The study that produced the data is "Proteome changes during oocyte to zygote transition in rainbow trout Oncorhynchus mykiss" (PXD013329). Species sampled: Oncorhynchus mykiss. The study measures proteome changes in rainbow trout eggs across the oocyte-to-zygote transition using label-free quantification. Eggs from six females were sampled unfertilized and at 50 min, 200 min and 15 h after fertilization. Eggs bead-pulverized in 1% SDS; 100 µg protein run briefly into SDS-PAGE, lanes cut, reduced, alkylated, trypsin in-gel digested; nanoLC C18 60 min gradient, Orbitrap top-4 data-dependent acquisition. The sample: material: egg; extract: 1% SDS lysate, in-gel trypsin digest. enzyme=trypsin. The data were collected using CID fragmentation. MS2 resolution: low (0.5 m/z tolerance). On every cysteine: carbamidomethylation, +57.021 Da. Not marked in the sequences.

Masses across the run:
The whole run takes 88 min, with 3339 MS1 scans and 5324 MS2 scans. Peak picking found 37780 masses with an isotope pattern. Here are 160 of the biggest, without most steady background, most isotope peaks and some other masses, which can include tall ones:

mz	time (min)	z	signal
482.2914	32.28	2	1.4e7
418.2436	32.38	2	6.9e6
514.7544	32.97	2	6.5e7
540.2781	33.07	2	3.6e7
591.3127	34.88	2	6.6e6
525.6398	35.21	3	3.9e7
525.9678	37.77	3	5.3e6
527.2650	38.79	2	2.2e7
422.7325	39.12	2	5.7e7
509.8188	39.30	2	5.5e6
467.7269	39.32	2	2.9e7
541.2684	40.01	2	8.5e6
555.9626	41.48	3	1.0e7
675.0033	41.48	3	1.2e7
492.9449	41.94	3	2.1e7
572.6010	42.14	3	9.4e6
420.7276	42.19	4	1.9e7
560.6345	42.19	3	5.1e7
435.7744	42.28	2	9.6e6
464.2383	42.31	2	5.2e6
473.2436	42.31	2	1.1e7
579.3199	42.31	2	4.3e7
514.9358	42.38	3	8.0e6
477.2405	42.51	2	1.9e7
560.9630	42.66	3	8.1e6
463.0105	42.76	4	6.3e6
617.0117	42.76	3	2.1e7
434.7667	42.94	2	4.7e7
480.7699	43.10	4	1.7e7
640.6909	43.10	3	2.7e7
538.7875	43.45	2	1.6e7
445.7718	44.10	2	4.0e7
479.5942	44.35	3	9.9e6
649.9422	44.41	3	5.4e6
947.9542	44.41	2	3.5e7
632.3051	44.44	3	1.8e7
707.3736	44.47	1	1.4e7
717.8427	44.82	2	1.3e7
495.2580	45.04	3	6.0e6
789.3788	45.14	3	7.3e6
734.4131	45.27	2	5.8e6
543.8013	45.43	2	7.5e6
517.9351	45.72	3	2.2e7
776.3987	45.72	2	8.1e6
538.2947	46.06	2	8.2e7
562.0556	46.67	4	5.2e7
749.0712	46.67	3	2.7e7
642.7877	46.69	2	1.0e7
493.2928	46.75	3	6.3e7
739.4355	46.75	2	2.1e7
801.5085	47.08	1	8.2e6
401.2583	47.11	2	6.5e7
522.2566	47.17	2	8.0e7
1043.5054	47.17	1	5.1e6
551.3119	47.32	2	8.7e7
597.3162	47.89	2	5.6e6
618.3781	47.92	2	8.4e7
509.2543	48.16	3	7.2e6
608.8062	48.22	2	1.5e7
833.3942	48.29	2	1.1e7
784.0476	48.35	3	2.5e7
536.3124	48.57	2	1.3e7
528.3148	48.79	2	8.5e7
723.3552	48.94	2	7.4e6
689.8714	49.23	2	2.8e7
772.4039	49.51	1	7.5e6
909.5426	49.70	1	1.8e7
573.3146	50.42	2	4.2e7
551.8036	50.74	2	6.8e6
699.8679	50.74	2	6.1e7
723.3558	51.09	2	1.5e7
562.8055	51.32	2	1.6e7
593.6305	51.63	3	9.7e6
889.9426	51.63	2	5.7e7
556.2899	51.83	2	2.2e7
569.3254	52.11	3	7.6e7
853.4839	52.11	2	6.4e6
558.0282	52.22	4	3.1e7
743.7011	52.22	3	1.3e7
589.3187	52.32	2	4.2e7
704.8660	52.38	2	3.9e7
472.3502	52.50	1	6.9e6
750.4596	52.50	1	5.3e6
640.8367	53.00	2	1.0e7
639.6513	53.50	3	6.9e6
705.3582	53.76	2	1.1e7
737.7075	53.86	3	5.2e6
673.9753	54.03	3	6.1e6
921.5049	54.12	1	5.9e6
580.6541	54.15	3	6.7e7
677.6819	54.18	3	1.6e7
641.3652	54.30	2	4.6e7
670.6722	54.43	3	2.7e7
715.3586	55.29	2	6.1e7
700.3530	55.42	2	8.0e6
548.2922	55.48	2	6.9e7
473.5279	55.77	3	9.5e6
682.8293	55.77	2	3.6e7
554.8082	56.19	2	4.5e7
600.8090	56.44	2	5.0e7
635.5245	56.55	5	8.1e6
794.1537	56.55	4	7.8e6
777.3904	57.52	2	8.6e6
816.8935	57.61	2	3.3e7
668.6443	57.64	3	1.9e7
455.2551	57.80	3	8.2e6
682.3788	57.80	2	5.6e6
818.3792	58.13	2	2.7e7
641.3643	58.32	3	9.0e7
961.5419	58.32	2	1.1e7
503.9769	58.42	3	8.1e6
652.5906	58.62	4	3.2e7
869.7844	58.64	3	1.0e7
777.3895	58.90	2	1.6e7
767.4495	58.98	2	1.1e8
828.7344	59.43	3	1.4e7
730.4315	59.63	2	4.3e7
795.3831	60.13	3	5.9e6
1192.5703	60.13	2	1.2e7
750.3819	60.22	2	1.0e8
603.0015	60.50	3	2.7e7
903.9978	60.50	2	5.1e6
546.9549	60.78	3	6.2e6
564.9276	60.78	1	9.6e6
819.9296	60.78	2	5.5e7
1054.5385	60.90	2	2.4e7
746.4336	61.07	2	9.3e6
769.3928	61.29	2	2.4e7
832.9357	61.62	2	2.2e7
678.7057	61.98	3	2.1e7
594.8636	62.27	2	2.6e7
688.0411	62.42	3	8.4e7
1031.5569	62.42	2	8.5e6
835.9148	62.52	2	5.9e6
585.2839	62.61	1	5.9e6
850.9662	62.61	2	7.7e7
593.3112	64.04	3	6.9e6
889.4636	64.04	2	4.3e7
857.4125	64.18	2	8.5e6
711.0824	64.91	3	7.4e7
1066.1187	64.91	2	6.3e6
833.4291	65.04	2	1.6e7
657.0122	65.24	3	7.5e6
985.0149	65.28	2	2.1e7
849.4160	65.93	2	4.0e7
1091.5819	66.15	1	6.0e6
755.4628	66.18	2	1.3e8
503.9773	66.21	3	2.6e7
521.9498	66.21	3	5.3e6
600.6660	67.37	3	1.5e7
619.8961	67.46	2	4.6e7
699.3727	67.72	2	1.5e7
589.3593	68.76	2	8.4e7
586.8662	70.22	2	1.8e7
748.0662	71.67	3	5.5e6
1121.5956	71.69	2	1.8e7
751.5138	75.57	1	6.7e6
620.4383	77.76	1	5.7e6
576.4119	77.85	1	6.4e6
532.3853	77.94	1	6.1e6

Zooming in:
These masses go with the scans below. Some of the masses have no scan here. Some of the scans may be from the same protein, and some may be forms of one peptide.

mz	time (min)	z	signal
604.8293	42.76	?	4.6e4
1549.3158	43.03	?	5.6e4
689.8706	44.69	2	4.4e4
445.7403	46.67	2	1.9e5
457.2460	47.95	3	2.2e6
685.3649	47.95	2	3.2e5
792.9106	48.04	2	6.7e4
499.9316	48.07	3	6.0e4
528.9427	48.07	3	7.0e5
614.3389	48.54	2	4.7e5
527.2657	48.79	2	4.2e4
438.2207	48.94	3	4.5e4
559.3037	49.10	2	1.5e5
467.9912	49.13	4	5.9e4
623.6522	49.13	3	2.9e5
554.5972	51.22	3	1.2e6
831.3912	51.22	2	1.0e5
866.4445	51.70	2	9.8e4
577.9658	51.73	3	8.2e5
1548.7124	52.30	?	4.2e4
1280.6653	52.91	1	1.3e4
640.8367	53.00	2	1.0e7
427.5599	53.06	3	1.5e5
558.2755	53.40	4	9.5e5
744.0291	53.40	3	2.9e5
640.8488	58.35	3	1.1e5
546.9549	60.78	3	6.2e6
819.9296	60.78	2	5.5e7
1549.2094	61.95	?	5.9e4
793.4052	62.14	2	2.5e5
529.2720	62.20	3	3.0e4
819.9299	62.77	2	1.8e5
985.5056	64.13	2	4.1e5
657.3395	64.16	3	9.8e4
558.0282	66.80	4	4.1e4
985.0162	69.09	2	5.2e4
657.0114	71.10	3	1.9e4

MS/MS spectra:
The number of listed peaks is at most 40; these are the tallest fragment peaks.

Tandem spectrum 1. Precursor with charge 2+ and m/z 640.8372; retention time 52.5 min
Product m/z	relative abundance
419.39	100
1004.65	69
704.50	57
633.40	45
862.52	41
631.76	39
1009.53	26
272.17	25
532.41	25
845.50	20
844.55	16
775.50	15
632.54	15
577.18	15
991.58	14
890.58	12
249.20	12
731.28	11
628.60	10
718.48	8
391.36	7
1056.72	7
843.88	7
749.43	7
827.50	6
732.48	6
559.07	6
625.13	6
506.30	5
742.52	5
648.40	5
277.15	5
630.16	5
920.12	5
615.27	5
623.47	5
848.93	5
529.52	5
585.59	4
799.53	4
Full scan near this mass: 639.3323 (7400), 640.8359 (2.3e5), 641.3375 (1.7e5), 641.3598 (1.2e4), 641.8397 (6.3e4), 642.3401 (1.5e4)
First choice: YINDAATLFPR
Certainty: 85%
Other candidates: YINDAATIFPR - 10%
The sequence fits with Ile and with Leu.
Protein: Vitellogenin (vtg1, Q92093)
Ion assignments (top candidate): 249.20: a2 | 272.17: y2 | 277.15: b2 | 391.36: b3 | 419.39: y3 | 506.30: b4 | 532.41: y4 | 631.76: precursor-H2O++ | 633.40: y5 | 648.40: b6 | 704.50: y6 | 731.28: b7-H2O | 749.43: b7 | 775.50: y7 | 844.55: b8-H2O | 845.50: b8-NH3 | 862.52: b8 | 890.58: y8 | 991.58: b9-H2O | 1004.65: y9 | 1009.53: b9

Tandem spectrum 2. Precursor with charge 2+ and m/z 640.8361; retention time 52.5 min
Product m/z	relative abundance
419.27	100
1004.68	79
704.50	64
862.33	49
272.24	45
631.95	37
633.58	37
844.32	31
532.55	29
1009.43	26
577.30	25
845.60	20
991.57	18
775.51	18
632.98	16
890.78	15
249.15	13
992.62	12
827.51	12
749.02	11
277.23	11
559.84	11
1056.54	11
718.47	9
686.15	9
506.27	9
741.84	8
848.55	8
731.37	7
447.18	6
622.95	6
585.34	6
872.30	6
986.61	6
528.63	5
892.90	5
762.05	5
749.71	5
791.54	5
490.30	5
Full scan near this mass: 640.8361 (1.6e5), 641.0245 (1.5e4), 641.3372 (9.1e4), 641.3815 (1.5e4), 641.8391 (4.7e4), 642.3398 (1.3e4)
Same precursor as scan 1 and at about the same time. The peaks in common include scan 1's y2, y3, y4, y5, y6, y7, y8 and y9.
First choice: YINDAATLFPR
Certainty: 85%
Other candidates: YINDAATIFPR - 10%
The sequence fits with Ile and with Leu.
Protein: Vitellogenin (vtg1, Q92093)
Ion assignments (top candidate): 249.15: a2 | 272.24: y2 | 277.23: b2 | 419.27: y3 | 506.27: b4 | 532.55: y4 | 577.30: b5 | 631.95: precursor-H2O++ | 633.58: y5 | 704.50: y6 | 731.37: b7-H2O | 775.51: y7 | 845.60: b8-NH3 | 862.33: b8 | 890.78: y8 | 986.61: y9-H2O | 991.57: b9-H2O | 1004.68: y9 | 1009.43: b9

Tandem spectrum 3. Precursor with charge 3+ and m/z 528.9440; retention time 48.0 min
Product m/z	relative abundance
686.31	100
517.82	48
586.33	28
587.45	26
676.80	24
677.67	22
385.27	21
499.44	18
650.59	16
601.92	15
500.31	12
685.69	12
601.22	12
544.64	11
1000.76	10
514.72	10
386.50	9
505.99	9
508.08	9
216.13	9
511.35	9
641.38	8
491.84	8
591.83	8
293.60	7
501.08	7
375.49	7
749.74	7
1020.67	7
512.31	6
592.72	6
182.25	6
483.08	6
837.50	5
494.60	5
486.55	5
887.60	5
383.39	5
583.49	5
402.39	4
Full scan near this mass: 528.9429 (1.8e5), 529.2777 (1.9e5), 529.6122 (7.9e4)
First choice: SQAIHLDAYSNPLR
Certainty: 99%
Protein: Vitellogenin (vtg1, Q92093)
Ion assignments: 216.13: b2 | 293.60: y5++ | 383.39: b7++ | 385.27: y3 | 499.44: y4 | 586.33: y5 | 591.83: b11-H2O++ | 601.22: b11++ | 685.69: y12++

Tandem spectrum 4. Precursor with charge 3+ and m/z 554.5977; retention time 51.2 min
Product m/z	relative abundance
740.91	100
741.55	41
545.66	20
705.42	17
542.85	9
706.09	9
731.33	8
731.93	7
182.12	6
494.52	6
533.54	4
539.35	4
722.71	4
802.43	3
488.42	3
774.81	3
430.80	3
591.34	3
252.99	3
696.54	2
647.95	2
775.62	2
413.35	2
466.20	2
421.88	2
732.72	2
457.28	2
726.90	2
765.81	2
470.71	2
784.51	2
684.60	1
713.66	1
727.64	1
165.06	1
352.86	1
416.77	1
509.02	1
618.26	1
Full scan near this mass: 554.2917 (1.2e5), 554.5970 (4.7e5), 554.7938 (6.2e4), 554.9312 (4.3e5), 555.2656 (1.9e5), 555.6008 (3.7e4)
First choice: LSCHFSQAIHLDAY
Certainty: 99%
Protein: Vitellogenin (vtg1, Q92093)
Ion assignments: 182.12: y1 | 252.99: y2 | 430.80: b7++ | 591.34: b10++ | 647.95: b11++ | 705.42: b12++ | 731.33: y6 or y12++ | 740.91: b13++ | 774.81: y13++ | 802.43: y7

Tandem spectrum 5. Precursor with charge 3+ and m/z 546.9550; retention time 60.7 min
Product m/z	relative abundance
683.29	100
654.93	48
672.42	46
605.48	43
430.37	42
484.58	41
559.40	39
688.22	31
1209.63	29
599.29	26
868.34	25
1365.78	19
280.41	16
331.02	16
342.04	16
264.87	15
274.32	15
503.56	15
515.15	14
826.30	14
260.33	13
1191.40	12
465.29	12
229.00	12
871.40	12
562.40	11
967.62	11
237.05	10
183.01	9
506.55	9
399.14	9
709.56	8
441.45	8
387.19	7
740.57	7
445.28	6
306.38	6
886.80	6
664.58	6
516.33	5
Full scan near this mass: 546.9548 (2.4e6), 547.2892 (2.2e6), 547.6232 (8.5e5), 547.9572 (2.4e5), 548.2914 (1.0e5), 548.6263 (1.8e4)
First choice: TYFAGAAADVLEVGVR
Certainty: 99%
Protein: Vitellogenin (vtg1, Q92093)
Ion assignments: 237.05: a2 | 274.32: y2 | 280.41: y5++ | 306.38: b6++ | 331.02: y3 | 342.04: b7++ | 430.37: y4 | 465.29: b4-H2O | 484.58: b10++ | 515.15: y10++ | 559.40: y5 | 605.48: b12++ | 654.93: b13++ | 664.58: b7-H2O | 672.42: y6 | 683.29: b14++ | 688.22: y14++ | 868.34: b9 | 886.80: y8 | 967.62: b10 | 1209.63: b12 | 1365.78: b14

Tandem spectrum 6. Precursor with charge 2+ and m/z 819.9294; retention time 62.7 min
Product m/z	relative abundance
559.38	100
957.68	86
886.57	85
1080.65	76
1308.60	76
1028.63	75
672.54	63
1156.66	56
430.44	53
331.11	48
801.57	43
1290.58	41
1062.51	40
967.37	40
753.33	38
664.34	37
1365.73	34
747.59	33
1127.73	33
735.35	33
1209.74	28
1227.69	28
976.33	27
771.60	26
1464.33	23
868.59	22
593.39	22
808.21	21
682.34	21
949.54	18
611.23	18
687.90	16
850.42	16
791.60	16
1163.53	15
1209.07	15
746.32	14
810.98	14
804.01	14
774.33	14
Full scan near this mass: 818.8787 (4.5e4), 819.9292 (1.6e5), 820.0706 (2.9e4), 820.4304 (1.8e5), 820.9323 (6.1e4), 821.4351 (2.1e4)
The same neutral mass as scan 5, at another charge, but 2 min later. Recurring here: scan 5's b10, b14, y3, y4, y5, y6, y8 and y14++.
First choice: TYFAGAAADVLEVGVR
Certainty: 99%
Protein: Vitellogenin (vtg1, Q92093)
Ion assignments: 331.11: y3 | 430.44: y4 | 559.38: y5 | 593.39: b6-H2O | 611.23: b6 | 664.34: b7-H2O | 672.54: y6 | 682.34: b7 | 687.90: y14++ | 735.35: b8-H2O | 753.33: b8 | 771.60: y7 | 810.98: precursor-H2O++ | 850.42: b9-H2O | 868.59: b9 or y8-H2O | 886.57: y8 | 949.54: b10-H2O | 957.68: y9 | 967.37: b10 | 1028.63: y10 | 1062.51: b11-H2O | 1080.65: b11 | 1156.66: y12 | 1209.74: b12 or y13-H2O | 1227.69: y13 | 1308.60: b13 | 1365.73: b14

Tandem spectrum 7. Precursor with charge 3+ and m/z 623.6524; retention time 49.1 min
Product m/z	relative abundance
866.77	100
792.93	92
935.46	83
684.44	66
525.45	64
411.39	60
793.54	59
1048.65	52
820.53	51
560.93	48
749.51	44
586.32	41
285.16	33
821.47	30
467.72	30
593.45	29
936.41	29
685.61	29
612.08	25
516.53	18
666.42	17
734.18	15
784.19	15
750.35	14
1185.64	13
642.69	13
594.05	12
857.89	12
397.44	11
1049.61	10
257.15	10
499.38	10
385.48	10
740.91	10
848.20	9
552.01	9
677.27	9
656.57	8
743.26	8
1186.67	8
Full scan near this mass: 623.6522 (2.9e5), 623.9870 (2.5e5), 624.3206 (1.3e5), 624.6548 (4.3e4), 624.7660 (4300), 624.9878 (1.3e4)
Relative to scan 3, this peptide measures about 284.13 Da heavier. Shared peaks include that scan's y3, y4 and y5. Moved by the same mass, divided by the ion's charge: that scan's b7++ to 525.45 (b9++ here), b11++ to 743.26 (b13++ here).
First choice: HFSQAIHLDAYSNPLR
Certainty: 99%
Protein: Vitellogenin (vtg1, Q92093)
Ion assignments: 257.15: a2 | 285.16: b2 | 385.48: y3 | 411.39: b7++ | 467.72: b8++ | 499.38: y4 | 516.53: b9-H2O++ or y9-NH3++ | 525.45: b9++ | 552.01: b10-H2O++ | 560.93: b10++ | 586.32: y5 | 593.45: y10++ | 642.69: b11++ | 666.42: b6-H2O | 684.44: b6 | 743.26: b13++ | 749.51: y6 or y13++ | 784.19: y14-H2O++ | 792.93: y14++ | 820.53: y7 | 848.20: b15++ | 866.77: y15++ | 935.46: y8 | 936.41: y8 isotope | 1048.65: y9 | 1185.64: y10 | 1186.67: y10 isotope

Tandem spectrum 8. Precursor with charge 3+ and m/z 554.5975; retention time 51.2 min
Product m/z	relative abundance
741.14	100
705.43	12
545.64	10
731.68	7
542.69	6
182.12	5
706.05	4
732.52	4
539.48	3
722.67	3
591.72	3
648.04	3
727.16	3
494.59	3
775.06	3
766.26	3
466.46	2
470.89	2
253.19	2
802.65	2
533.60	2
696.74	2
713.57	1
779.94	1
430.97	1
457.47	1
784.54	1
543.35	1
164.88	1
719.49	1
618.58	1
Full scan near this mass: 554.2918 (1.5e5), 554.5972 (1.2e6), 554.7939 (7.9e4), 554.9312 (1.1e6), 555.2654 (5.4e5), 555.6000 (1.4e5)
Same precursor as scan 4 and at about the same time. The peaks in common include scan 4's b10++, b11++, b12++, b13++, y1 and y13++.
First choice: LSCHFSQAIHLDAY
Certainty: 99%
Protein: Vitellogenin (vtg1, Q92093)
Ion assignments: 182.12: y1 | 494.59: b13+++ | 591.72: b10++ | 648.04: b11++ | 705.43: b12++ | 722.67: y12-H2O++ | 741.14: b13++ | 766.26: y13-H2O++ | 775.06: y13++

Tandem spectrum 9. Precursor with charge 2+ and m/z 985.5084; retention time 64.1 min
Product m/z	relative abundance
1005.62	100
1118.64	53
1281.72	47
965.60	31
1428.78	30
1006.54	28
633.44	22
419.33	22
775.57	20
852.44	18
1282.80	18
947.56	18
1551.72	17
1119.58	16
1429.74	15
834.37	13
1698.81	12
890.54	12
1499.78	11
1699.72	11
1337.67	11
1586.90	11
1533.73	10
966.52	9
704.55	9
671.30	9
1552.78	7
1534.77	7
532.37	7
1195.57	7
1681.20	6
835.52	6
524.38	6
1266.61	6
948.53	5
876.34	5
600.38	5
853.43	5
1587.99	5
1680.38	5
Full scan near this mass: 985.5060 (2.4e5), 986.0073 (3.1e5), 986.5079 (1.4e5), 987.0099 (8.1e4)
Relative to scan 1, this peptide measures about 689.34 Da heavier. The peaks in common include that scan's y3, y4, y5, y6, y7 and y8. Moved by the same mass: scan 1's b4 to 1195.57 (b12 here), b6 to 1337.67 (b14 here), b8 to 1551.72 (b16 here), b9 to 1698.81 (b17 here).
First choice: IGAAASAFYIN(deam)DAATLFPR
Certainty: 99%
Protein: Vitellogenin (vtg1, Q92093)
Ion assignments: 419.33: y3 | 524.38: b7-H2O | 532.37: y4 | 633.44: y5 | 671.30: b8-H2O | 704.55: y6 | 775.57: y7 | 834.37: b9-H2O | 835.52: b9-H2O isotope | 852.44: b9 | 853.43: b9 isotope | 890.54: y8 | 947.56: b10-H2O | 948.53: b10-H2O isotope | 965.60: b10 | 966.52: b10 isotope | 1005.62: y9 | 1006.54: y9 isotope | 1118.64: y10 | 1119.58: y10 isotope | 1195.57: b12 | 1266.61: b13 | 1281.72: y11 | 1282.80: y11 isotope | 1337.67: b14 | 1428.78: y12 | 1429.74: y12 isotope | 1499.78: y13 | 1533.73: b16-H2O | 1551.72: b16 | 1552.78: b16 isotope | 1586.90: y14 | 1587.99: y14 isotope | 1698.81: b17 | 1699.72: b17 isotope

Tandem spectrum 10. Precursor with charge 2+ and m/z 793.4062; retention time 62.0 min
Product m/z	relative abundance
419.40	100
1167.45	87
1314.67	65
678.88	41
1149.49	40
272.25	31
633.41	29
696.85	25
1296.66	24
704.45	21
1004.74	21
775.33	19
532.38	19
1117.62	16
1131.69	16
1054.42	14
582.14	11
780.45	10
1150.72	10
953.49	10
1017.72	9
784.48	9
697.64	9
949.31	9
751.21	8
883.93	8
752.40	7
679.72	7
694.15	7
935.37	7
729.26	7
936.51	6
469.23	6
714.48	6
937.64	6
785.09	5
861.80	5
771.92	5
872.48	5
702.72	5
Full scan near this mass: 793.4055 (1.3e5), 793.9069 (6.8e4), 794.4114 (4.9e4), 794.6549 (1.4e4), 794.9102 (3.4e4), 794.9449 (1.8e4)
Against scan 1, the neutral mass is about 305.14 Da heavier. Shared peaks include scan 1's y2, y3, y4, y5, y6, y7 and y9. Moved by the same mass: that scan's b2 to 582.14 (b5 here), b6 to 953.49 (b9 here), b7 to 1054.42 (b10 here), b8 to 1167.45 (b11 here), b9 to 1314.67 (b12 here).
First choice: SAFYINDAATLFPR
Certainty: 85%
Other candidates: SAFYINDAATIFPR - 10%
The sequence fits with Ile and with Leu.
Protein: Vitellogenin (vtg1, Q92093)
Ion assignments (top candidate): 272.25: y2 | 419.40: y3 | 469.23: b4 | 532.38: y4 | 582.14: b5 | 633.41: y5 | 704.45: y6 | 714.48: y12++ | 775.33: y7 | 784.48: precursor-H2O++ | 872.48: y8-H2O | 935.37: b9-H2O | 953.49: b9 | 1004.74: y9 | 1054.42: b10 | 1117.62: y10 | 1167.45: b11 | 1296.66: b12-H2O | 1314.67: b12

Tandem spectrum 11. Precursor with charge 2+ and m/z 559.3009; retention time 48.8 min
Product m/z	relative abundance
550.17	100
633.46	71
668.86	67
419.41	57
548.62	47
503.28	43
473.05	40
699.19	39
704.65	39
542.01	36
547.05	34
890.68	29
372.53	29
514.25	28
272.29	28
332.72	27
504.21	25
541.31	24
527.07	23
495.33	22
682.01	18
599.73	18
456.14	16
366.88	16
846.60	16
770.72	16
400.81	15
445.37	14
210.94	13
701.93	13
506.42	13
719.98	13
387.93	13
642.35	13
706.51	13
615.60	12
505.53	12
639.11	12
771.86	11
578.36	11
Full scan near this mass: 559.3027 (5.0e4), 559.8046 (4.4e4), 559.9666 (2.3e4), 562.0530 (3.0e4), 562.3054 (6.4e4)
Relative to scan 2, this peptide measures about 163.07 Da lighter. Recurring here: that scan's y2, y3, y5, y6 and y8. Moved by the same mass: that scan's b9 to 846.60 (b8 here).
First choice: INDAATLFPR
Certainty: 80%
Other candidates: INDAATIFPR - 10%
The sequence fits with Ile and with Leu.
Protein: Vitellogenin (vtg1, Q92093)
Ion assignments (top candidate): 272.29: y2 | 419.41: y3 | 550.17: precursor-H2O++ | 615.60: y5-H2O | 633.46: y5 | 704.65: y6 | 846.60: b8 | 890.68: y8

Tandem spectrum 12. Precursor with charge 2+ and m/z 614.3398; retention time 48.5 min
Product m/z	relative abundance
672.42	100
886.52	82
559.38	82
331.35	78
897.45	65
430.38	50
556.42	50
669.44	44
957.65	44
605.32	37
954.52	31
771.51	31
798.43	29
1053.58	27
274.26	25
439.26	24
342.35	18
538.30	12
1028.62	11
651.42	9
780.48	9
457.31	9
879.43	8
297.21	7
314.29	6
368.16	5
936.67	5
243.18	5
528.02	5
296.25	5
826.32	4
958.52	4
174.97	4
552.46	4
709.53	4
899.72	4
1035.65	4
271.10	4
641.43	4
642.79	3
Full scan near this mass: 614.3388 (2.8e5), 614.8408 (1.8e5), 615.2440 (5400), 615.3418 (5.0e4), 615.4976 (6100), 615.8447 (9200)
Relative to scan 5, this peptide measures about 411.18 Da lighter. The peaks in common include scan 5's y2, y3, y4, y5, y6 and y8. Moved by the same mass: scan 5's b9 to 457.31 (b6 here), b10 to 556.42 (b7 here), b12 to 798.43 (b9 here), b14 to 954.52 (b11 here).
First choice: AGAAADVLEVGVR
Certainty: 99%
Protein: Vitellogenin (vtg1, Q92093)
Ion assignments: 243.18: a4 | 271.10: b4 | 274.26: y2 | 331.35: y3 | 342.35: b5 | 430.38: y4 | 439.26: b6-H2O | 457.31: b6 | 538.30: b7-H2O | 556.42: b7 | 559.38: y5 | 605.32: precursor-H2O++ | 641.43: a8 | 651.42: b8-H2O | 669.44: b8 | 672.42: y6 | 771.51: y7 | 780.48: b9-H2O | 798.43: b9 | 879.43: b10-H2O | 886.52: y8 | 897.45: b10 | 936.67: b11-H2O | 954.52: b11 | 957.65: y9 | 958.52: y9 isotope | 1028.62: y10 | 1035.65: b12-H2O | 1053.58: b12

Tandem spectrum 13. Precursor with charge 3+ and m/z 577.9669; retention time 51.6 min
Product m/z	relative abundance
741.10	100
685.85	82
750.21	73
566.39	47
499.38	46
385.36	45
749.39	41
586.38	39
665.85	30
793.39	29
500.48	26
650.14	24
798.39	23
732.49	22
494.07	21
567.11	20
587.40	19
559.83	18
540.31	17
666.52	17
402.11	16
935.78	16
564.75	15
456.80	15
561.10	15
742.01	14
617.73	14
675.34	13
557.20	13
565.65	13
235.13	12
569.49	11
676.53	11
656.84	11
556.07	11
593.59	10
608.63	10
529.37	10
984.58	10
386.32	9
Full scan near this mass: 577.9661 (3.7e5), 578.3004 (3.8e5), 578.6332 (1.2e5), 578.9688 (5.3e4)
Against scan 7, this peptide measures about 137.06 Da lighter. Recurring here: that scan's y3, y4, y5, y10++ and y14++. Shifted by that mass, divided by the ion's charge: scan 7's b9++ to 456.80 (b8++ here).
First choice: FSQAIHLDAYSNPLR
Certainty: 99%
Protein: Vitellogenin (vtg1, Q92093)
Ion assignments: 235.13: b2 | 385.36: y3 | 386.32: y3 isotope | 456.80: b8++ | 499.38: y4 | 529.37: b5-H2O | 586.38: y5 | 587.40: y5 isotope | 593.59: y10++ | 617.73: b11++ | 650.14: y11++ | 685.85: y12++ | 749.39: y6 or y13++ | 793.39: y14++

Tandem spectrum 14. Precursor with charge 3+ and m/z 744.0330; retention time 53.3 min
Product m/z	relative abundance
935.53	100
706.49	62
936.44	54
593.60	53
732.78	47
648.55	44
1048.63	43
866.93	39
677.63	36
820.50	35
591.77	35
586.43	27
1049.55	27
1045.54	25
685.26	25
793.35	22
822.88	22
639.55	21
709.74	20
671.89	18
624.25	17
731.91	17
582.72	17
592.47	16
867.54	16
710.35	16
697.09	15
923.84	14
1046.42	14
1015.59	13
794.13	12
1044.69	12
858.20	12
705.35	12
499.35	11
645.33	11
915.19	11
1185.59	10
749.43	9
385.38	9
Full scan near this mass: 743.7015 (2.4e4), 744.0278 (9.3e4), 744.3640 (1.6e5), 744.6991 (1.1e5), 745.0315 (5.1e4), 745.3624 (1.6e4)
Relative to scan 7, the neutral mass is about 361.14 Da heavier. Recurring here: that scan's y4, y5, y7, y8, y9, y10, y10++ and y14++. Shifted by that mass, divided by the ion's charge: that scan's b6 to 1045.54 (b9 here), b7++ to 591.77 (b10++ here), b8++ to 648.55 (b11++ here), b11++ to 822.88 (b14++ here), b13++ to 923.84 (b16++ here).
First choice: LSCHFSQ(deam)AIHLDAYSNPLR
Certainty: 95%
Protein: Vitellogenin (vtg1, Q92093)
Ion assignments: 385.38: y3 | 499.35: y4 | 586.43: y5 | 591.77: b10++ | 593.60: y10++ | 624.25: y16+++ | 639.55: b11-H2O++ | 645.33: b5 | 648.55: b11++ | 677.63: y17+++ | 697.09: b12-H2O++ | 749.43: y6 | 793.35: y14++ | 820.50: y7 | 822.88: b14++ | 923.84: b16++ | 935.53: y8 | 936.44: y8 isotope | 1015.59: y17++ | 1045.54: b9 | 1046.42: b9 isotope | 1048.63: y9 | 1049.55: y9 isotope | 1185.59: y10

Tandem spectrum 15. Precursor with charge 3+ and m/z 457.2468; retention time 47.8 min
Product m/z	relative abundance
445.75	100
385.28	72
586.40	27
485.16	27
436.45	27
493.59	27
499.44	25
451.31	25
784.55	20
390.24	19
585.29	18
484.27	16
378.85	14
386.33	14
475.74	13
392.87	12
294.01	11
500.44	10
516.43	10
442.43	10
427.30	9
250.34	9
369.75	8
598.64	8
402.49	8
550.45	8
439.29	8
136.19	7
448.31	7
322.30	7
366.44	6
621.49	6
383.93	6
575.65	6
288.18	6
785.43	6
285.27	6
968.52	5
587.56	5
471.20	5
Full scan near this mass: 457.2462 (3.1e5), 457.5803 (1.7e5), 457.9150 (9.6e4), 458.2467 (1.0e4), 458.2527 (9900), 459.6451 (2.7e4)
Against scan 3, the neutral mass is about 215.09 Da lighter. Shared peaks include scan 3's y3, y4, y5 and y5++. Shifted by that mass, divided by the ion's charge: that scan's b11++ to 493.59 (b9++ here).
First choice: AIHLDAYSNPLR
Certainty: 99%
Protein: Vitellogenin (vtg1, Q92093)
Ion assignments: 136.19: imm(Y) | 250.34: y4++ | 288.18: y2 | 294.01: y5++ | 322.30: b3 | 366.44: y6-H2O++ | 383.93: b7-H2O++ | 385.28: y3 | 386.33: y3 isotope | 392.87: b7++ | 427.30: b8-H2O++ | 436.45: b8++ | 451.31: precursor-H2O+++ | 484.27: b9-H2O++ | 493.59: b9++ | 499.44: y4 | 500.44: y4 isotope | 550.45: b5 | 586.40: y5 | 587.56: y5 isotope | 598.64: b11++ | 621.49: b6 | 784.55: b7 | 785.43: b7 isotope | 968.52: b9-NH3

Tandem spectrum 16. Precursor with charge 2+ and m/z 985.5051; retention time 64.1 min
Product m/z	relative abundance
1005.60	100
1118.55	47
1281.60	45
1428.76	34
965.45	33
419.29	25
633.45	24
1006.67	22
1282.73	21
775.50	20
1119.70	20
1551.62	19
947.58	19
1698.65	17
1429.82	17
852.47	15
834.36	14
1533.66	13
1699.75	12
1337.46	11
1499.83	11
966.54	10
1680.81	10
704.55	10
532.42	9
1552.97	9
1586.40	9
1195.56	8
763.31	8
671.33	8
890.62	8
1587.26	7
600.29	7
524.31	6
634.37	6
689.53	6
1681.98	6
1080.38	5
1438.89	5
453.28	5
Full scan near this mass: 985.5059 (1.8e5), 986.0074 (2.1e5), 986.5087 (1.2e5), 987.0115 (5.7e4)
The same precursor as scan 9 and at about the same time. Recurring here: that scan's y6, y7, y8, y9, y10, y11, y12 and y13.
First choice: IGAAASAFYIN(deam)DAATLFPR
Certainty: 99%
Protein: Vitellogenin (vtg1, Q92093)
Ion assignments: 419.29: y3 | 453.28: b6-H2O | 524.31: b7-H2O | 532.42: y4 | 633.45: y5 | 634.37: y5 isotope | 671.33: b8-H2O | 689.53: b8 | 704.55: y6 | 775.50: y7 | 834.36: b9-H2O | 852.47: b9 | 890.62: y8 | 947.58: b10-H2O | 965.45: b10 | 966.54: b10 isotope | 1005.60: y9 | 1006.67: y9 isotope | 1080.38: b11 | 1118.55: y10 | 1119.70: y10 isotope | 1195.56: b12 | 1281.60: y11 | 1282.73: y11 isotope | 1337.46: b14 | 1428.76: y12 | 1429.82: y12 isotope | 1438.89: b15 | 1499.83: y13 | 1533.66: b16-H2O | 1551.62: b16 | 1680.81: b17-H2O | 1698.65: b17 | 1699.75: b17 isotope

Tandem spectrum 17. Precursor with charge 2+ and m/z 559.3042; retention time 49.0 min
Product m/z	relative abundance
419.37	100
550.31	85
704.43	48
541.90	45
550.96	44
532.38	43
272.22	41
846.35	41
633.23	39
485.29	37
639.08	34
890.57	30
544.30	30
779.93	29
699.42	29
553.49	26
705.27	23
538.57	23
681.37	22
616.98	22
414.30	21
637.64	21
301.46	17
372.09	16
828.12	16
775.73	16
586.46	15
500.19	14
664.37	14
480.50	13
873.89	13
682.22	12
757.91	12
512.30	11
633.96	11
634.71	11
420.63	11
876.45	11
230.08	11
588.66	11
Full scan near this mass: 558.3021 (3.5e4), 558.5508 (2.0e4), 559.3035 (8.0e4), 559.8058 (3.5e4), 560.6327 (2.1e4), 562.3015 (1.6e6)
Against scan 2, this peptide measures about 163.06 Da lighter. Shared peaks include scan 2's y2, y3, y4, y5, y6 and y8. Shifted by that mass: that scan's b5 to 414.30 (b4 here), b8 to 699.42 (b7 here), b9 to 846.35 (b8 here).
First choice: INDAATLFPR
Certainty: 85%
Other candidates: INDAATIFPR - 10%
The sequence fits with Ile and with Leu.
Protein: Vitellogenin (vtg1, Q92093)
Ion assignments (top candidate): 272.22: y2 | 414.30: b4 | 419.37: y3 | 485.29: b5 | 532.38: y4 | 550.31: precursor-H2O++ | 586.46: b6 | 633.23: y5 | 681.37: b7-H2O | 682.22: b7-H2O isotope | 699.42: b7 | 704.43: y6 | 705.27: y6 isotope | 846.35: b8 | 890.57: y8

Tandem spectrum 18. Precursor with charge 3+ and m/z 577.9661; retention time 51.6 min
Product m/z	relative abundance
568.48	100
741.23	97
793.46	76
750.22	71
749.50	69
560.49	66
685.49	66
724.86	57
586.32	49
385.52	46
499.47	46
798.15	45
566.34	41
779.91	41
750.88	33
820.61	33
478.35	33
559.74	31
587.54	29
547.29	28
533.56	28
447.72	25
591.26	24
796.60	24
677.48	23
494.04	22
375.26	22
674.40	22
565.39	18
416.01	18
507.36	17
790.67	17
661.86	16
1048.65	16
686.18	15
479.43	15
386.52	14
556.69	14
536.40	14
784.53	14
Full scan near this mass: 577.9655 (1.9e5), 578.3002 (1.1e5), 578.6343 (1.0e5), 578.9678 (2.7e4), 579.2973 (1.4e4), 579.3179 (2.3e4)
The same precursor as scan 13 and at about the same time. Recurring here: scan 13's y3, y4, y5 and y12++.
First choice: FSQAIHLDAYSNPLR
Certainty: 99%
Protein: Vitellogenin (vtg1, Q92093)
Ion assignments: 375.26: y6++ | 385.52: y3 | 386.52: y3 isotope | 499.47: y4 | 547.29: b5 | 586.32: y5 | 674.40: b12++ | 685.49: y12++ | 749.50: y6 | 820.61: y7 | 1048.65: y9

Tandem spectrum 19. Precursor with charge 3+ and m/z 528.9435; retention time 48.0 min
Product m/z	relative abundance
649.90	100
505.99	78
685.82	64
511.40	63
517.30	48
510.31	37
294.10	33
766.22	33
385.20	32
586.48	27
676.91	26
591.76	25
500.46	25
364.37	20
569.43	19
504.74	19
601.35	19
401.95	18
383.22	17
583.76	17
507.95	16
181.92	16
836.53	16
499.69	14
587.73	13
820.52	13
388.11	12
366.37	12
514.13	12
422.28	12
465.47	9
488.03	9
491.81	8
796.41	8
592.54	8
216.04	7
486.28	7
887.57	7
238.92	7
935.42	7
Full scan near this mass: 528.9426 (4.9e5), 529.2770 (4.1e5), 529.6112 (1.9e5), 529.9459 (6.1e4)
Same precursor as scan 3 and at about the same time. The peaks in common include scan 3's b2, y3, y5, y5++ and y12++.
First choice: SQAIHLDAYSNPLR
Certainty: 99%
Protein: Vitellogenin (vtg1, Q92093)
Ion assignments: 216.04: b2 | 294.10: y5++ | 383.22: b7++ or b4-NH3 | 385.20: y3 | 401.95: y7-H2O++ | 500.46: b9++ | 569.43: y5-NH3 | 586.48: y5 | 685.82: y12++ | 820.52: y7 | 836.53: b8 | 935.42: y8

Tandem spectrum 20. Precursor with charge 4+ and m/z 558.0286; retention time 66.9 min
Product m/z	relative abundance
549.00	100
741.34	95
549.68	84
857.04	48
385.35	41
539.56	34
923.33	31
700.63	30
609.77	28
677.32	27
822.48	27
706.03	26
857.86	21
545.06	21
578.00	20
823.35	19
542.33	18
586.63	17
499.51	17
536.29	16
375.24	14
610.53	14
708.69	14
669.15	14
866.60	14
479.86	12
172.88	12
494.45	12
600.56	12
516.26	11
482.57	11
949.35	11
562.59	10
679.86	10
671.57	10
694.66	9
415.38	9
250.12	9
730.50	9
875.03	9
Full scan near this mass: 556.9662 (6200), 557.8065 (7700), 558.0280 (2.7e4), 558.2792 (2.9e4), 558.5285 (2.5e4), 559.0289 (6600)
Relative to scan 14, this peptide measures about 0.99 Da lighter. The peaks in common include that scan's b14++, y3, y4 and y5.
First choice: LSCHFSQAIHLDAYSNPLR
Certainty: 90%
Protein: Vitellogenin (vtg1, Q92093)
Ion assignments: 385.35: y3 | 499.51: y4 | 549.00: b14+++ | 586.63: y5 | 677.32: y17+++ or y12-NH3++ | 741.34: b13++ | 822.48: b14++ | 857.04: b15-H2O++ | 923.33: b16++

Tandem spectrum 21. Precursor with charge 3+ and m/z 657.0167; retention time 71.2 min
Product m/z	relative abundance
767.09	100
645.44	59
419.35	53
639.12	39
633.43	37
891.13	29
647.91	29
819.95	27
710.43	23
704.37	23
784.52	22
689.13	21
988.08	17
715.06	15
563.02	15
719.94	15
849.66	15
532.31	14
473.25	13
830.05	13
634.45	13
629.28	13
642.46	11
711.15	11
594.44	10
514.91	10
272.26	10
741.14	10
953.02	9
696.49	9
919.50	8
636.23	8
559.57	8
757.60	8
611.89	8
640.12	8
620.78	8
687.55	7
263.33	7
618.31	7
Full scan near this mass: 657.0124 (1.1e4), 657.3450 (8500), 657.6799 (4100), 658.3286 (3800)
Against scan 16, this peptide measures about 0.97 Da lighter. Recurring here: scan 16's y3, y4 and y6.
First choice: IGAAASAFYINDAATLFPR
Certainty: 85%
Other candidates: something unlisted - 15%
Protein: Vitellogenin (vtg1, Q92093)
Ion assignments: 272.26: y2 | 419.35: y3 | 532.31: y4 | 559.57: y10++ | 633.43: y5 or b13++ | 687.55: y6-NH3 | 704.37: y6 | 710.43: b15-H2O++ | 767.09: b16-H2O++ | 784.52: y14-H2O++ | 849.66: b17++ | 891.13: y17-H2O++

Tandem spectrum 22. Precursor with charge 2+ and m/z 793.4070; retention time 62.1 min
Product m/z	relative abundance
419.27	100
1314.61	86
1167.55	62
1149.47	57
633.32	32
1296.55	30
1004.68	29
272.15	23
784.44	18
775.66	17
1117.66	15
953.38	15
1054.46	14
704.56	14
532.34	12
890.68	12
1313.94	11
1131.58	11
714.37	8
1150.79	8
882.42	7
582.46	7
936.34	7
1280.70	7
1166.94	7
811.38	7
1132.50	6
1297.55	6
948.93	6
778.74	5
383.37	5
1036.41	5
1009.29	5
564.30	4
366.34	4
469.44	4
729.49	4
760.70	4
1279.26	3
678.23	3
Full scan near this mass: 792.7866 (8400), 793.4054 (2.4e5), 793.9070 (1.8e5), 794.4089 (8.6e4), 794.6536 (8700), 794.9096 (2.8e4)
The same precursor as scan 10 and at about the same time. Shared peaks include scan 10's y3, y4, y5, y6, y7, y9, y10 and y12++.
First choice: SAFYINDAATLFPR
Certainty: 85%
Other candidates: SAFYINDAATIFPR - 10%
The sequence fits with Ile and with Leu.
Protein: Vitellogenin (vtg1, Q92093)
Ion assignments (top candidate): 272.15: y2 | 419.27: y3 | 532.34: y4 | 564.30: b5-H2O | 582.46: b5 | 633.32: y5 | 678.23: b6-H2O | 704.56: y6 | 714.37: y12++ | 775.66: y7 | 784.44: precursor-H2O++ | 811.38: b7 | 882.42: b8 | 890.68: y8 | 936.34: b9-NH3 | 953.38: b9 | 1004.68: y9 | 1036.41: b10-H2O | 1054.46: b10 | 1117.66: y10 | 1167.55: b11 | 1280.70: y11 | 1296.55: b12-H2O | 1314.61: b12

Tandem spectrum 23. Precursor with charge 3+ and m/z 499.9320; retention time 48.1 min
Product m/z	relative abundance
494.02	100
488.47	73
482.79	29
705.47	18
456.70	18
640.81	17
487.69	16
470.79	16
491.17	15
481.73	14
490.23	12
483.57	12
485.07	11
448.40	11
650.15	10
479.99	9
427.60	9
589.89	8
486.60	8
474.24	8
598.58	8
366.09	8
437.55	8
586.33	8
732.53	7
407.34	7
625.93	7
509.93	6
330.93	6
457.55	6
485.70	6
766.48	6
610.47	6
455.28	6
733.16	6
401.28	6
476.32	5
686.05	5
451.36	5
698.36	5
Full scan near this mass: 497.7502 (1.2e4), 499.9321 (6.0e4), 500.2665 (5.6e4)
First choice: unknown

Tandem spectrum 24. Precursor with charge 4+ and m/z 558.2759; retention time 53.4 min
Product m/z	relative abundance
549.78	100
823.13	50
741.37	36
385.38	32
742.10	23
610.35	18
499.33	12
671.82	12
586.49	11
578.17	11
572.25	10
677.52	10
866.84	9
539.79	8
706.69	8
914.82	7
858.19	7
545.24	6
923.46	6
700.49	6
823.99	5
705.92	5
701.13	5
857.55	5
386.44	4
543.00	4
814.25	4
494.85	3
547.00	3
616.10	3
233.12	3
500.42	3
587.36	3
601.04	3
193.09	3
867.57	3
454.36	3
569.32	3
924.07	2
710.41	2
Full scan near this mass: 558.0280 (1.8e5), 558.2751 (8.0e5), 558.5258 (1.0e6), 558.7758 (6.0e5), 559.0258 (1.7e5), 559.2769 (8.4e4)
The same neutral mass as scan 14, at another charge and at about the same time. Recurring here: that scan's b14++, b16++, y3, y4, y5 and y17+++.
First choice: LSCHFSQ(deam)AIHLDAYSNPLR
Certainty: 75%
Other candidates: something unlisted - 25%
Protein: Vitellogenin (vtg1, Q92093), if the peptide is right
Ion assignments: 385.38: y3 | 386.44: y3 isotope | 499.33: y4 | 500.42: y4 isotope | 578.17: b15+++ | 586.49: y5 | 587.36: y5 isotope | 677.52: y17+++ | 705.92: b12++ | 741.37: b13++ | 823.13: b14++ | 866.84: b15++ or y15++ | 923.46: b16++

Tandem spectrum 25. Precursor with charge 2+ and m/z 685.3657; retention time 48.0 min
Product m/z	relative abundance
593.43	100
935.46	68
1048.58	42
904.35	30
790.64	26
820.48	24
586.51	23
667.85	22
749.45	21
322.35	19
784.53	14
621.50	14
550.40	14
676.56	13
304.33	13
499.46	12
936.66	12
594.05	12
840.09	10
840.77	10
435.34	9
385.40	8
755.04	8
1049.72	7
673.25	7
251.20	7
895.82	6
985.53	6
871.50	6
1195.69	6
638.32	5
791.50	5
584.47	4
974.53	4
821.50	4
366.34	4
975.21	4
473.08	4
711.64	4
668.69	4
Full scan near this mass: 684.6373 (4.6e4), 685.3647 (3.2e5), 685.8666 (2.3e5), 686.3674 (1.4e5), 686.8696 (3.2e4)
Same neutral mass as scan 15, in a different charge state and at about the same time. Shared peaks include that scan's b3, b5, b6, b7, y3, y4 and y5.
First choice: AIHLDAYSNPLR
Certainty: 99%
Protein: Vitellogenin (vtg1, Q92093)
Ion assignments: 304.33: b3-H2O | 322.35: b3 | 366.34: y6-H2O++ | 385.40: y3 | 435.34: b4 | 499.46: y4 | 550.40: b5 | 584.47: y10-H2O++ | 586.51: y5 | 593.43: y10++ | 621.50: b6 | 676.56: precursor-H2O++ | 749.45: y6 | 784.53: b7 | 820.48: y7 | 821.50: y7 isotope | 871.50: b8 | 935.46: y8 | 985.53: b9 | 1048.58: y9 | 1049.72: y9 isotope | 1195.69: b11

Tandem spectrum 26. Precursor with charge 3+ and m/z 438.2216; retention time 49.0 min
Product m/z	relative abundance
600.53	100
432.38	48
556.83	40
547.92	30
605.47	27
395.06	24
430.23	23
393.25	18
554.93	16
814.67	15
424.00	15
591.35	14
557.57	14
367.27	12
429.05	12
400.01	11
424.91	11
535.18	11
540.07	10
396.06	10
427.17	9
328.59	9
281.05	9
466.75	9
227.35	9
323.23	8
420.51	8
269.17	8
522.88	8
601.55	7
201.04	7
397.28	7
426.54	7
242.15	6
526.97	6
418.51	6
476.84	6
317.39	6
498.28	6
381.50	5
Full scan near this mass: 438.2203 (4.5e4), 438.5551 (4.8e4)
First choice: LSCHFSQAIHL
Certainty: 99%
Protein: Vitellogenin (vtg1, Q92093)
Ion assignments: 201.04: b2 | 227.35: y4++ | 269.17: y2 | 323.23: b5++ | 432.38: precursor-H2O+++ | 476.84: y8++ | 498.28: b4 | 522.88: b9++ | 547.92: y9-H2O++ | 556.83: y9++ | 591.35: b10++ or y10-H2O++ | 600.53: y10++

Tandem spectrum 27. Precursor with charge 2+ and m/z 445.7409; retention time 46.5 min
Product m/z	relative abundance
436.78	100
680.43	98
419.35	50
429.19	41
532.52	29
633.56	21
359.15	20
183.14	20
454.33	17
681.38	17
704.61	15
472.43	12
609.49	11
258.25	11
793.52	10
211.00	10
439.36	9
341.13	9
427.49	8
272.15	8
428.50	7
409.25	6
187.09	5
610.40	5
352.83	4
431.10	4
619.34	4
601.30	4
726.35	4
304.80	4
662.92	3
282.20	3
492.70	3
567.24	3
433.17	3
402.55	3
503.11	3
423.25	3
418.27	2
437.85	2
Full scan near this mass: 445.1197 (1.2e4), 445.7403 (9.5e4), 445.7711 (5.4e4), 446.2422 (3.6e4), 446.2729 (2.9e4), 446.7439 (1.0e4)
Against scan 17, this peptide measures about 227.13 Da lighter. Recurring here: scan 17's y2, y3, y4, y5 and y6. Shifted by that mass: scan 17's b4 to 187.09 (b2 here), b5 to 258.25 (b3 here), b6 to 359.15 (b4 here), b7 to 472.43 (b5 here), b8 to 619.34 (b6 here).
First choice: DAATLFPR
Certainty: 85%
Other candidates: DAATIFPR - 10%
The sequence fits with Ile and with Leu.
Protein: Vitellogenin (vtg1, Q92093)
Ion assignments (top candidate): 187.09: b2 | 258.25: b3 | 272.15: y2 | 341.13: b4-H2O | 352.83: y6++ | 359.15: b4 | 419.35: y3 | 436.78: precursor-H2O++ | 454.33: b5-H2O | 472.43: b5 | 532.52: y4 | 601.30: b6-H2O | 619.34: b6 | 633.56: y5 | 704.61: y6

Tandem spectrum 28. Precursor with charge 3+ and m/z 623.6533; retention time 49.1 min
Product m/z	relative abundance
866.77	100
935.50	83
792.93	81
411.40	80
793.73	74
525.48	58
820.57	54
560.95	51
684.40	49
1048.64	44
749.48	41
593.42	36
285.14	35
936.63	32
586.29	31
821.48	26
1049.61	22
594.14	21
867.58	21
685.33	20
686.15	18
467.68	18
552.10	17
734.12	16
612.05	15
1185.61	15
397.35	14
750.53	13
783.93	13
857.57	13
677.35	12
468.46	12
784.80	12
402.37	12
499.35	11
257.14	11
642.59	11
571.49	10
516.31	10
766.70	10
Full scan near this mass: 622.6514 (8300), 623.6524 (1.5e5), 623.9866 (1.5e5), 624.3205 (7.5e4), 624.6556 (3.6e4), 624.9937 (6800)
The same precursor as scan 7 and at about the same time. The peaks in common include scan 7's y5, y7, y8, y9, y10, y10++, y14++ and y15++.
First choice: HFSQAIHLDAYSNPLR
Certainty: 99%
Protein: Vitellogenin (vtg1, Q92093)
Ion assignments: 257.14: a2 | 285.14: b2 | 411.40: b7++ | 467.68: b8++ | 499.35: y4 | 525.48: b9++ | 560.95: b10++ | 586.29: y5 | 593.42: y10++ | 642.59: b11++ | 684.40: b6 | 685.33: b6 isotope | 734.12: b13-H2O++ | 749.48: y6 | 750.53: y6 isotope | 783.93: y14-H2O++ | 792.93: y14++ | 820.57: y7 | 857.57: y15-H2O++ | 866.77: y15++ | 935.50: y8 | 936.63: y8 isotope | 1048.64: y9 | 1185.61: y10

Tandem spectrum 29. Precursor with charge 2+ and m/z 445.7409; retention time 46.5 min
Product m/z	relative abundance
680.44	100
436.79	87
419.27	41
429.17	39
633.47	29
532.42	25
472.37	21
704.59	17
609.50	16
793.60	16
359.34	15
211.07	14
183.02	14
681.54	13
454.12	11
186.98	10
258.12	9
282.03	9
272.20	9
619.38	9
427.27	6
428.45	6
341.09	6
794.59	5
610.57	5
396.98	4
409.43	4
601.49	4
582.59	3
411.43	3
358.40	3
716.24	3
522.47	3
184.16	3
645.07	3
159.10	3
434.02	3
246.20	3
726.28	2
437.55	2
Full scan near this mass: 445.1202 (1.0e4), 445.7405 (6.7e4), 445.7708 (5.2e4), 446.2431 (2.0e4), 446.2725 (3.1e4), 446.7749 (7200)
Same precursor as scan 27 and at about the same time. Shared peaks include that scan's b4, b5, b6, y2, y3, y4, y5 and y6.
First choice: DAATLFPR
Certainty: 85%
Other candidates: DAATIFPR - 10%
The sequence fits with Ile and with Leu.
Protein: Vitellogenin (vtg1, Q92093)
Ion assignments (top candidate): 159.10: a2 | 186.98: b2 | 258.12: b3 | 272.20: y2 | 341.09: b4-H2O | 359.34: b4 | 419.27: y3 | 436.79: precursor-H2O++ | 472.37: b5 | 532.42: y4 | 601.49: b6-H2O | 619.38: b6 | 633.47: y5 | 704.59: y6 | 716.24: b7

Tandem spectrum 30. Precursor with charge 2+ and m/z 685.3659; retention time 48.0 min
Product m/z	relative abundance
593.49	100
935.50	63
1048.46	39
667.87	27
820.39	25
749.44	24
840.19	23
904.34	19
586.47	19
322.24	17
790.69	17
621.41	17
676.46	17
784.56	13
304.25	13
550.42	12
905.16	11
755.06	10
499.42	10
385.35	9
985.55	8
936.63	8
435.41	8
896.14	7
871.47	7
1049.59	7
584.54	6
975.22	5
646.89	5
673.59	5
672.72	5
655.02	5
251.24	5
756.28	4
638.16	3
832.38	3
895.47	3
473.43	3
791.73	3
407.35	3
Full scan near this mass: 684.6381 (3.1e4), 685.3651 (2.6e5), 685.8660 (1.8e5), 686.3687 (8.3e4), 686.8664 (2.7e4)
Same precursor as scan 25 and at about the same time. The peaks in common include that scan's y3, y4, y5, y6, y7, y8, y9 and y10++.
First choice: AIHLDAYSNPLR
Certainty: 99%
Protein: Vitellogenin (vtg1, Q92093)
Ion assignments: 304.25: b3-H2O | 322.24: b3 | 385.35: y3 | 407.35: a4 | 435.41: b4 | 499.42: y4 | 550.42: b5 | 584.54: y10-H2O++ | 586.47: y5 | 593.49: y10++ | 621.41: b6 | 676.46: precursor-H2O++ | 749.44: y6 | 784.56: b7 | 820.39: y7 | 871.47: b8 | 935.50: y8 | 936.63: y8 isotope | 985.55: b9 | 1048.46: y9 | 1049.59: y9 isotope

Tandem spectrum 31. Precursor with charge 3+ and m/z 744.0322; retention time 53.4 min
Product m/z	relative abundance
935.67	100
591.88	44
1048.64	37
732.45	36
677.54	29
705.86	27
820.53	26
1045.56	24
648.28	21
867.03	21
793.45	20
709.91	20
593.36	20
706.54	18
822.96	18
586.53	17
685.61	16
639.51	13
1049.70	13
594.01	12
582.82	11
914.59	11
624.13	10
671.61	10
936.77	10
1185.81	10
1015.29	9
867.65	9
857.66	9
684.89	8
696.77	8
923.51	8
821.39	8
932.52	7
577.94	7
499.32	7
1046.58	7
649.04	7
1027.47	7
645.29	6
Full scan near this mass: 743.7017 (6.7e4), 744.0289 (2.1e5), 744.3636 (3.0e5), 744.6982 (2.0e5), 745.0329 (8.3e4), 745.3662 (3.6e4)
Same precursor as scan 14 and at about the same time. Recurring here: scan 14's y4, y5, y7, y9, y10, y10++, y14++ and y16+++.
First choice: LSCHFSQ(deam)AIHLDAYSNPLR
Certainty: 95%
Protein: Vitellogenin (vtg1, Q92093)
Ion assignments: 499.32: y4 | 582.82: b10-H2O++ | 586.53: y5 | 591.88: b10++ | 593.36: y10++ | 624.13: y16+++ | 639.51: b11-H2O++ | 645.29: b5 | 685.61: y12++ | 705.86: b12++ | 732.45: b6 | 793.45: y14++ | 820.53: y7 | 821.39: y7 isotope | 822.96: b14++ | 857.66: b15-H2O++ | 914.59: b16-H2O++ or b8-H2O | 923.51: b16++ | 932.52: b8 | 935.67: y16++ or y8 | 1027.47: b9-H2O | 1045.56: b9 | 1046.58: b9 isotope | 1048.64: y9 | 1049.70: y9 isotope | 1185.81: y10

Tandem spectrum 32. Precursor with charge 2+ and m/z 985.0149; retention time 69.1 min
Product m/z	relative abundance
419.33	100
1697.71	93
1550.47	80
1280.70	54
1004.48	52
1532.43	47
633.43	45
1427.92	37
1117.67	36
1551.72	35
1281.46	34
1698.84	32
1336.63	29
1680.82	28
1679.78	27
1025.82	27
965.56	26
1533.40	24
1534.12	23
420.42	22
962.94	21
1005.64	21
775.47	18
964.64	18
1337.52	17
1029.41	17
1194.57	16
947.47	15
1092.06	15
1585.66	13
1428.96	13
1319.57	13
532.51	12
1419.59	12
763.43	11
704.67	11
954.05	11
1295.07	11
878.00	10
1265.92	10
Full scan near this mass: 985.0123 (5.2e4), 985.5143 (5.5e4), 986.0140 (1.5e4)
The same neutral mass as scan 21, at another charge, but 2 min earlier. The peaks in common include scan 21's y3, y4 and y6.
First choice: IGAAASAFYINDAATLFPR
Certainty: 99%
Protein: Vitellogenin (vtg1, Q92093)
Ion assignments: 419.33: y3 | 420.42: y3 isotope | 532.51: y4 | 633.43: y5 | 704.67: y6 | 775.47: y7 | 947.47: b10-H2O | 965.56: b10 | 1004.48: y9 | 1005.64: y9 isotope | 1117.67: y10 | 1194.57: b12 | 1280.70: y11 | 1319.57: b14-NH3 | 1336.63: b14 | 1337.52: b14 isotope | 1419.59: b15-H2O | 1427.92: y12 | 1428.96: y12 isotope | 1585.66: y14 | 1679.78: b17-H2O | 1697.71: b17 | 1698.84: b17 isotope

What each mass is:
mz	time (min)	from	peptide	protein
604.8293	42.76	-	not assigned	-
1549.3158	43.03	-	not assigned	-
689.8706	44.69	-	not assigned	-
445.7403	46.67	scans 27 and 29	DAATLFPR	vtg1
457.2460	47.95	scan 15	AIHLDAYSNPLR	vtg1
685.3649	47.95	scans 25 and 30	AIHLDAYSNPLR	vtg1
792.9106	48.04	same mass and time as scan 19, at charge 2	SQAIHLDAYSNPLR	vtg1
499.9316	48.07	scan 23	not assigned	-
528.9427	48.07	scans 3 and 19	SQAIHLDAYSNPLR	vtg1
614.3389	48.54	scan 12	AGAAADVLEVGVR	vtg1
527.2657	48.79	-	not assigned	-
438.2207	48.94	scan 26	LSCHFSQAIHL	vtg1
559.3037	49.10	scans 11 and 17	INDAATLFPR	vtg1
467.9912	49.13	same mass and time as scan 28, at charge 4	HFSQAIHLDAYSNPLR	vtg1
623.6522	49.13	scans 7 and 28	HFSQAIHLDAYSNPLR	vtg1
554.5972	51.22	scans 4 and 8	LSCHFSQAIHLDAY	vtg1
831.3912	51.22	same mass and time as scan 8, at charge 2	LSCHFSQAIHLDAY	vtg1
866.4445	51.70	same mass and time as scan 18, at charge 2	FSQAIHLDAYSNPLR	vtg1
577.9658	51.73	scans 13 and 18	FSQAIHLDAYSNPLR	vtg1
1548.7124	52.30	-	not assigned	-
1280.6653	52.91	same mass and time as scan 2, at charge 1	YINDAATLFPR	vtg1
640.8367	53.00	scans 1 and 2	YINDAATLFPR	vtg1
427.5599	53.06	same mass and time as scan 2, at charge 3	YINDAATLFPR	vtg1
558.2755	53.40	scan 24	LSCHFSQ(deam)AIHLDAYSNPLR (uncertain)	vtg1, if the peptide is right
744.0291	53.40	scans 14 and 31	LSCHFSQ(deam)AIHLDAYSNPLR	vtg1
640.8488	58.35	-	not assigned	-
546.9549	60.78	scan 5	TYFAGAAADVLEVGVR	vtg1
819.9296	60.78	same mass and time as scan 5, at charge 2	TYFAGAAADVLEVGVR	vtg1
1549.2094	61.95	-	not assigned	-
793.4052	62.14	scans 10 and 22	SAFYINDAATLFPR	vtg1
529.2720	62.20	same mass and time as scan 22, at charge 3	SAFYINDAATLFPR	vtg1
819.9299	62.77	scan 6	TYFAGAAADVLEVGVR	vtg1
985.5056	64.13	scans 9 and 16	IGAAASAFYIN(deam)DAATLFPR	vtg1
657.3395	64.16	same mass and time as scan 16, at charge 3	IGAAASAFYIN(deam)DAATLFPR	vtg1
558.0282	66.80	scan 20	LSCHFSQAIHLDAYSNPLR	vtg1
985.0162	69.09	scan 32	IGAAASAFYINDAATLFPR	vtg1
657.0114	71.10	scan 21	IGAAASAFYINDAATLFPR	vtg1

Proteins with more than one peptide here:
- Scans 1, 2, 3, 4, 5, 6, 7, 8, 9, 10, 11, 12, 13, 14, 15, 16, 17, 18, 19, 20, 21, 22, 25, 26, 27, 28, 29, 30, 31 and 32: 14 peptides of Vitellogenin (vtg1, Q92093). These scans cover residues 623-660 and 668-683 of its 1659 residues. Scan 24 may belong here too.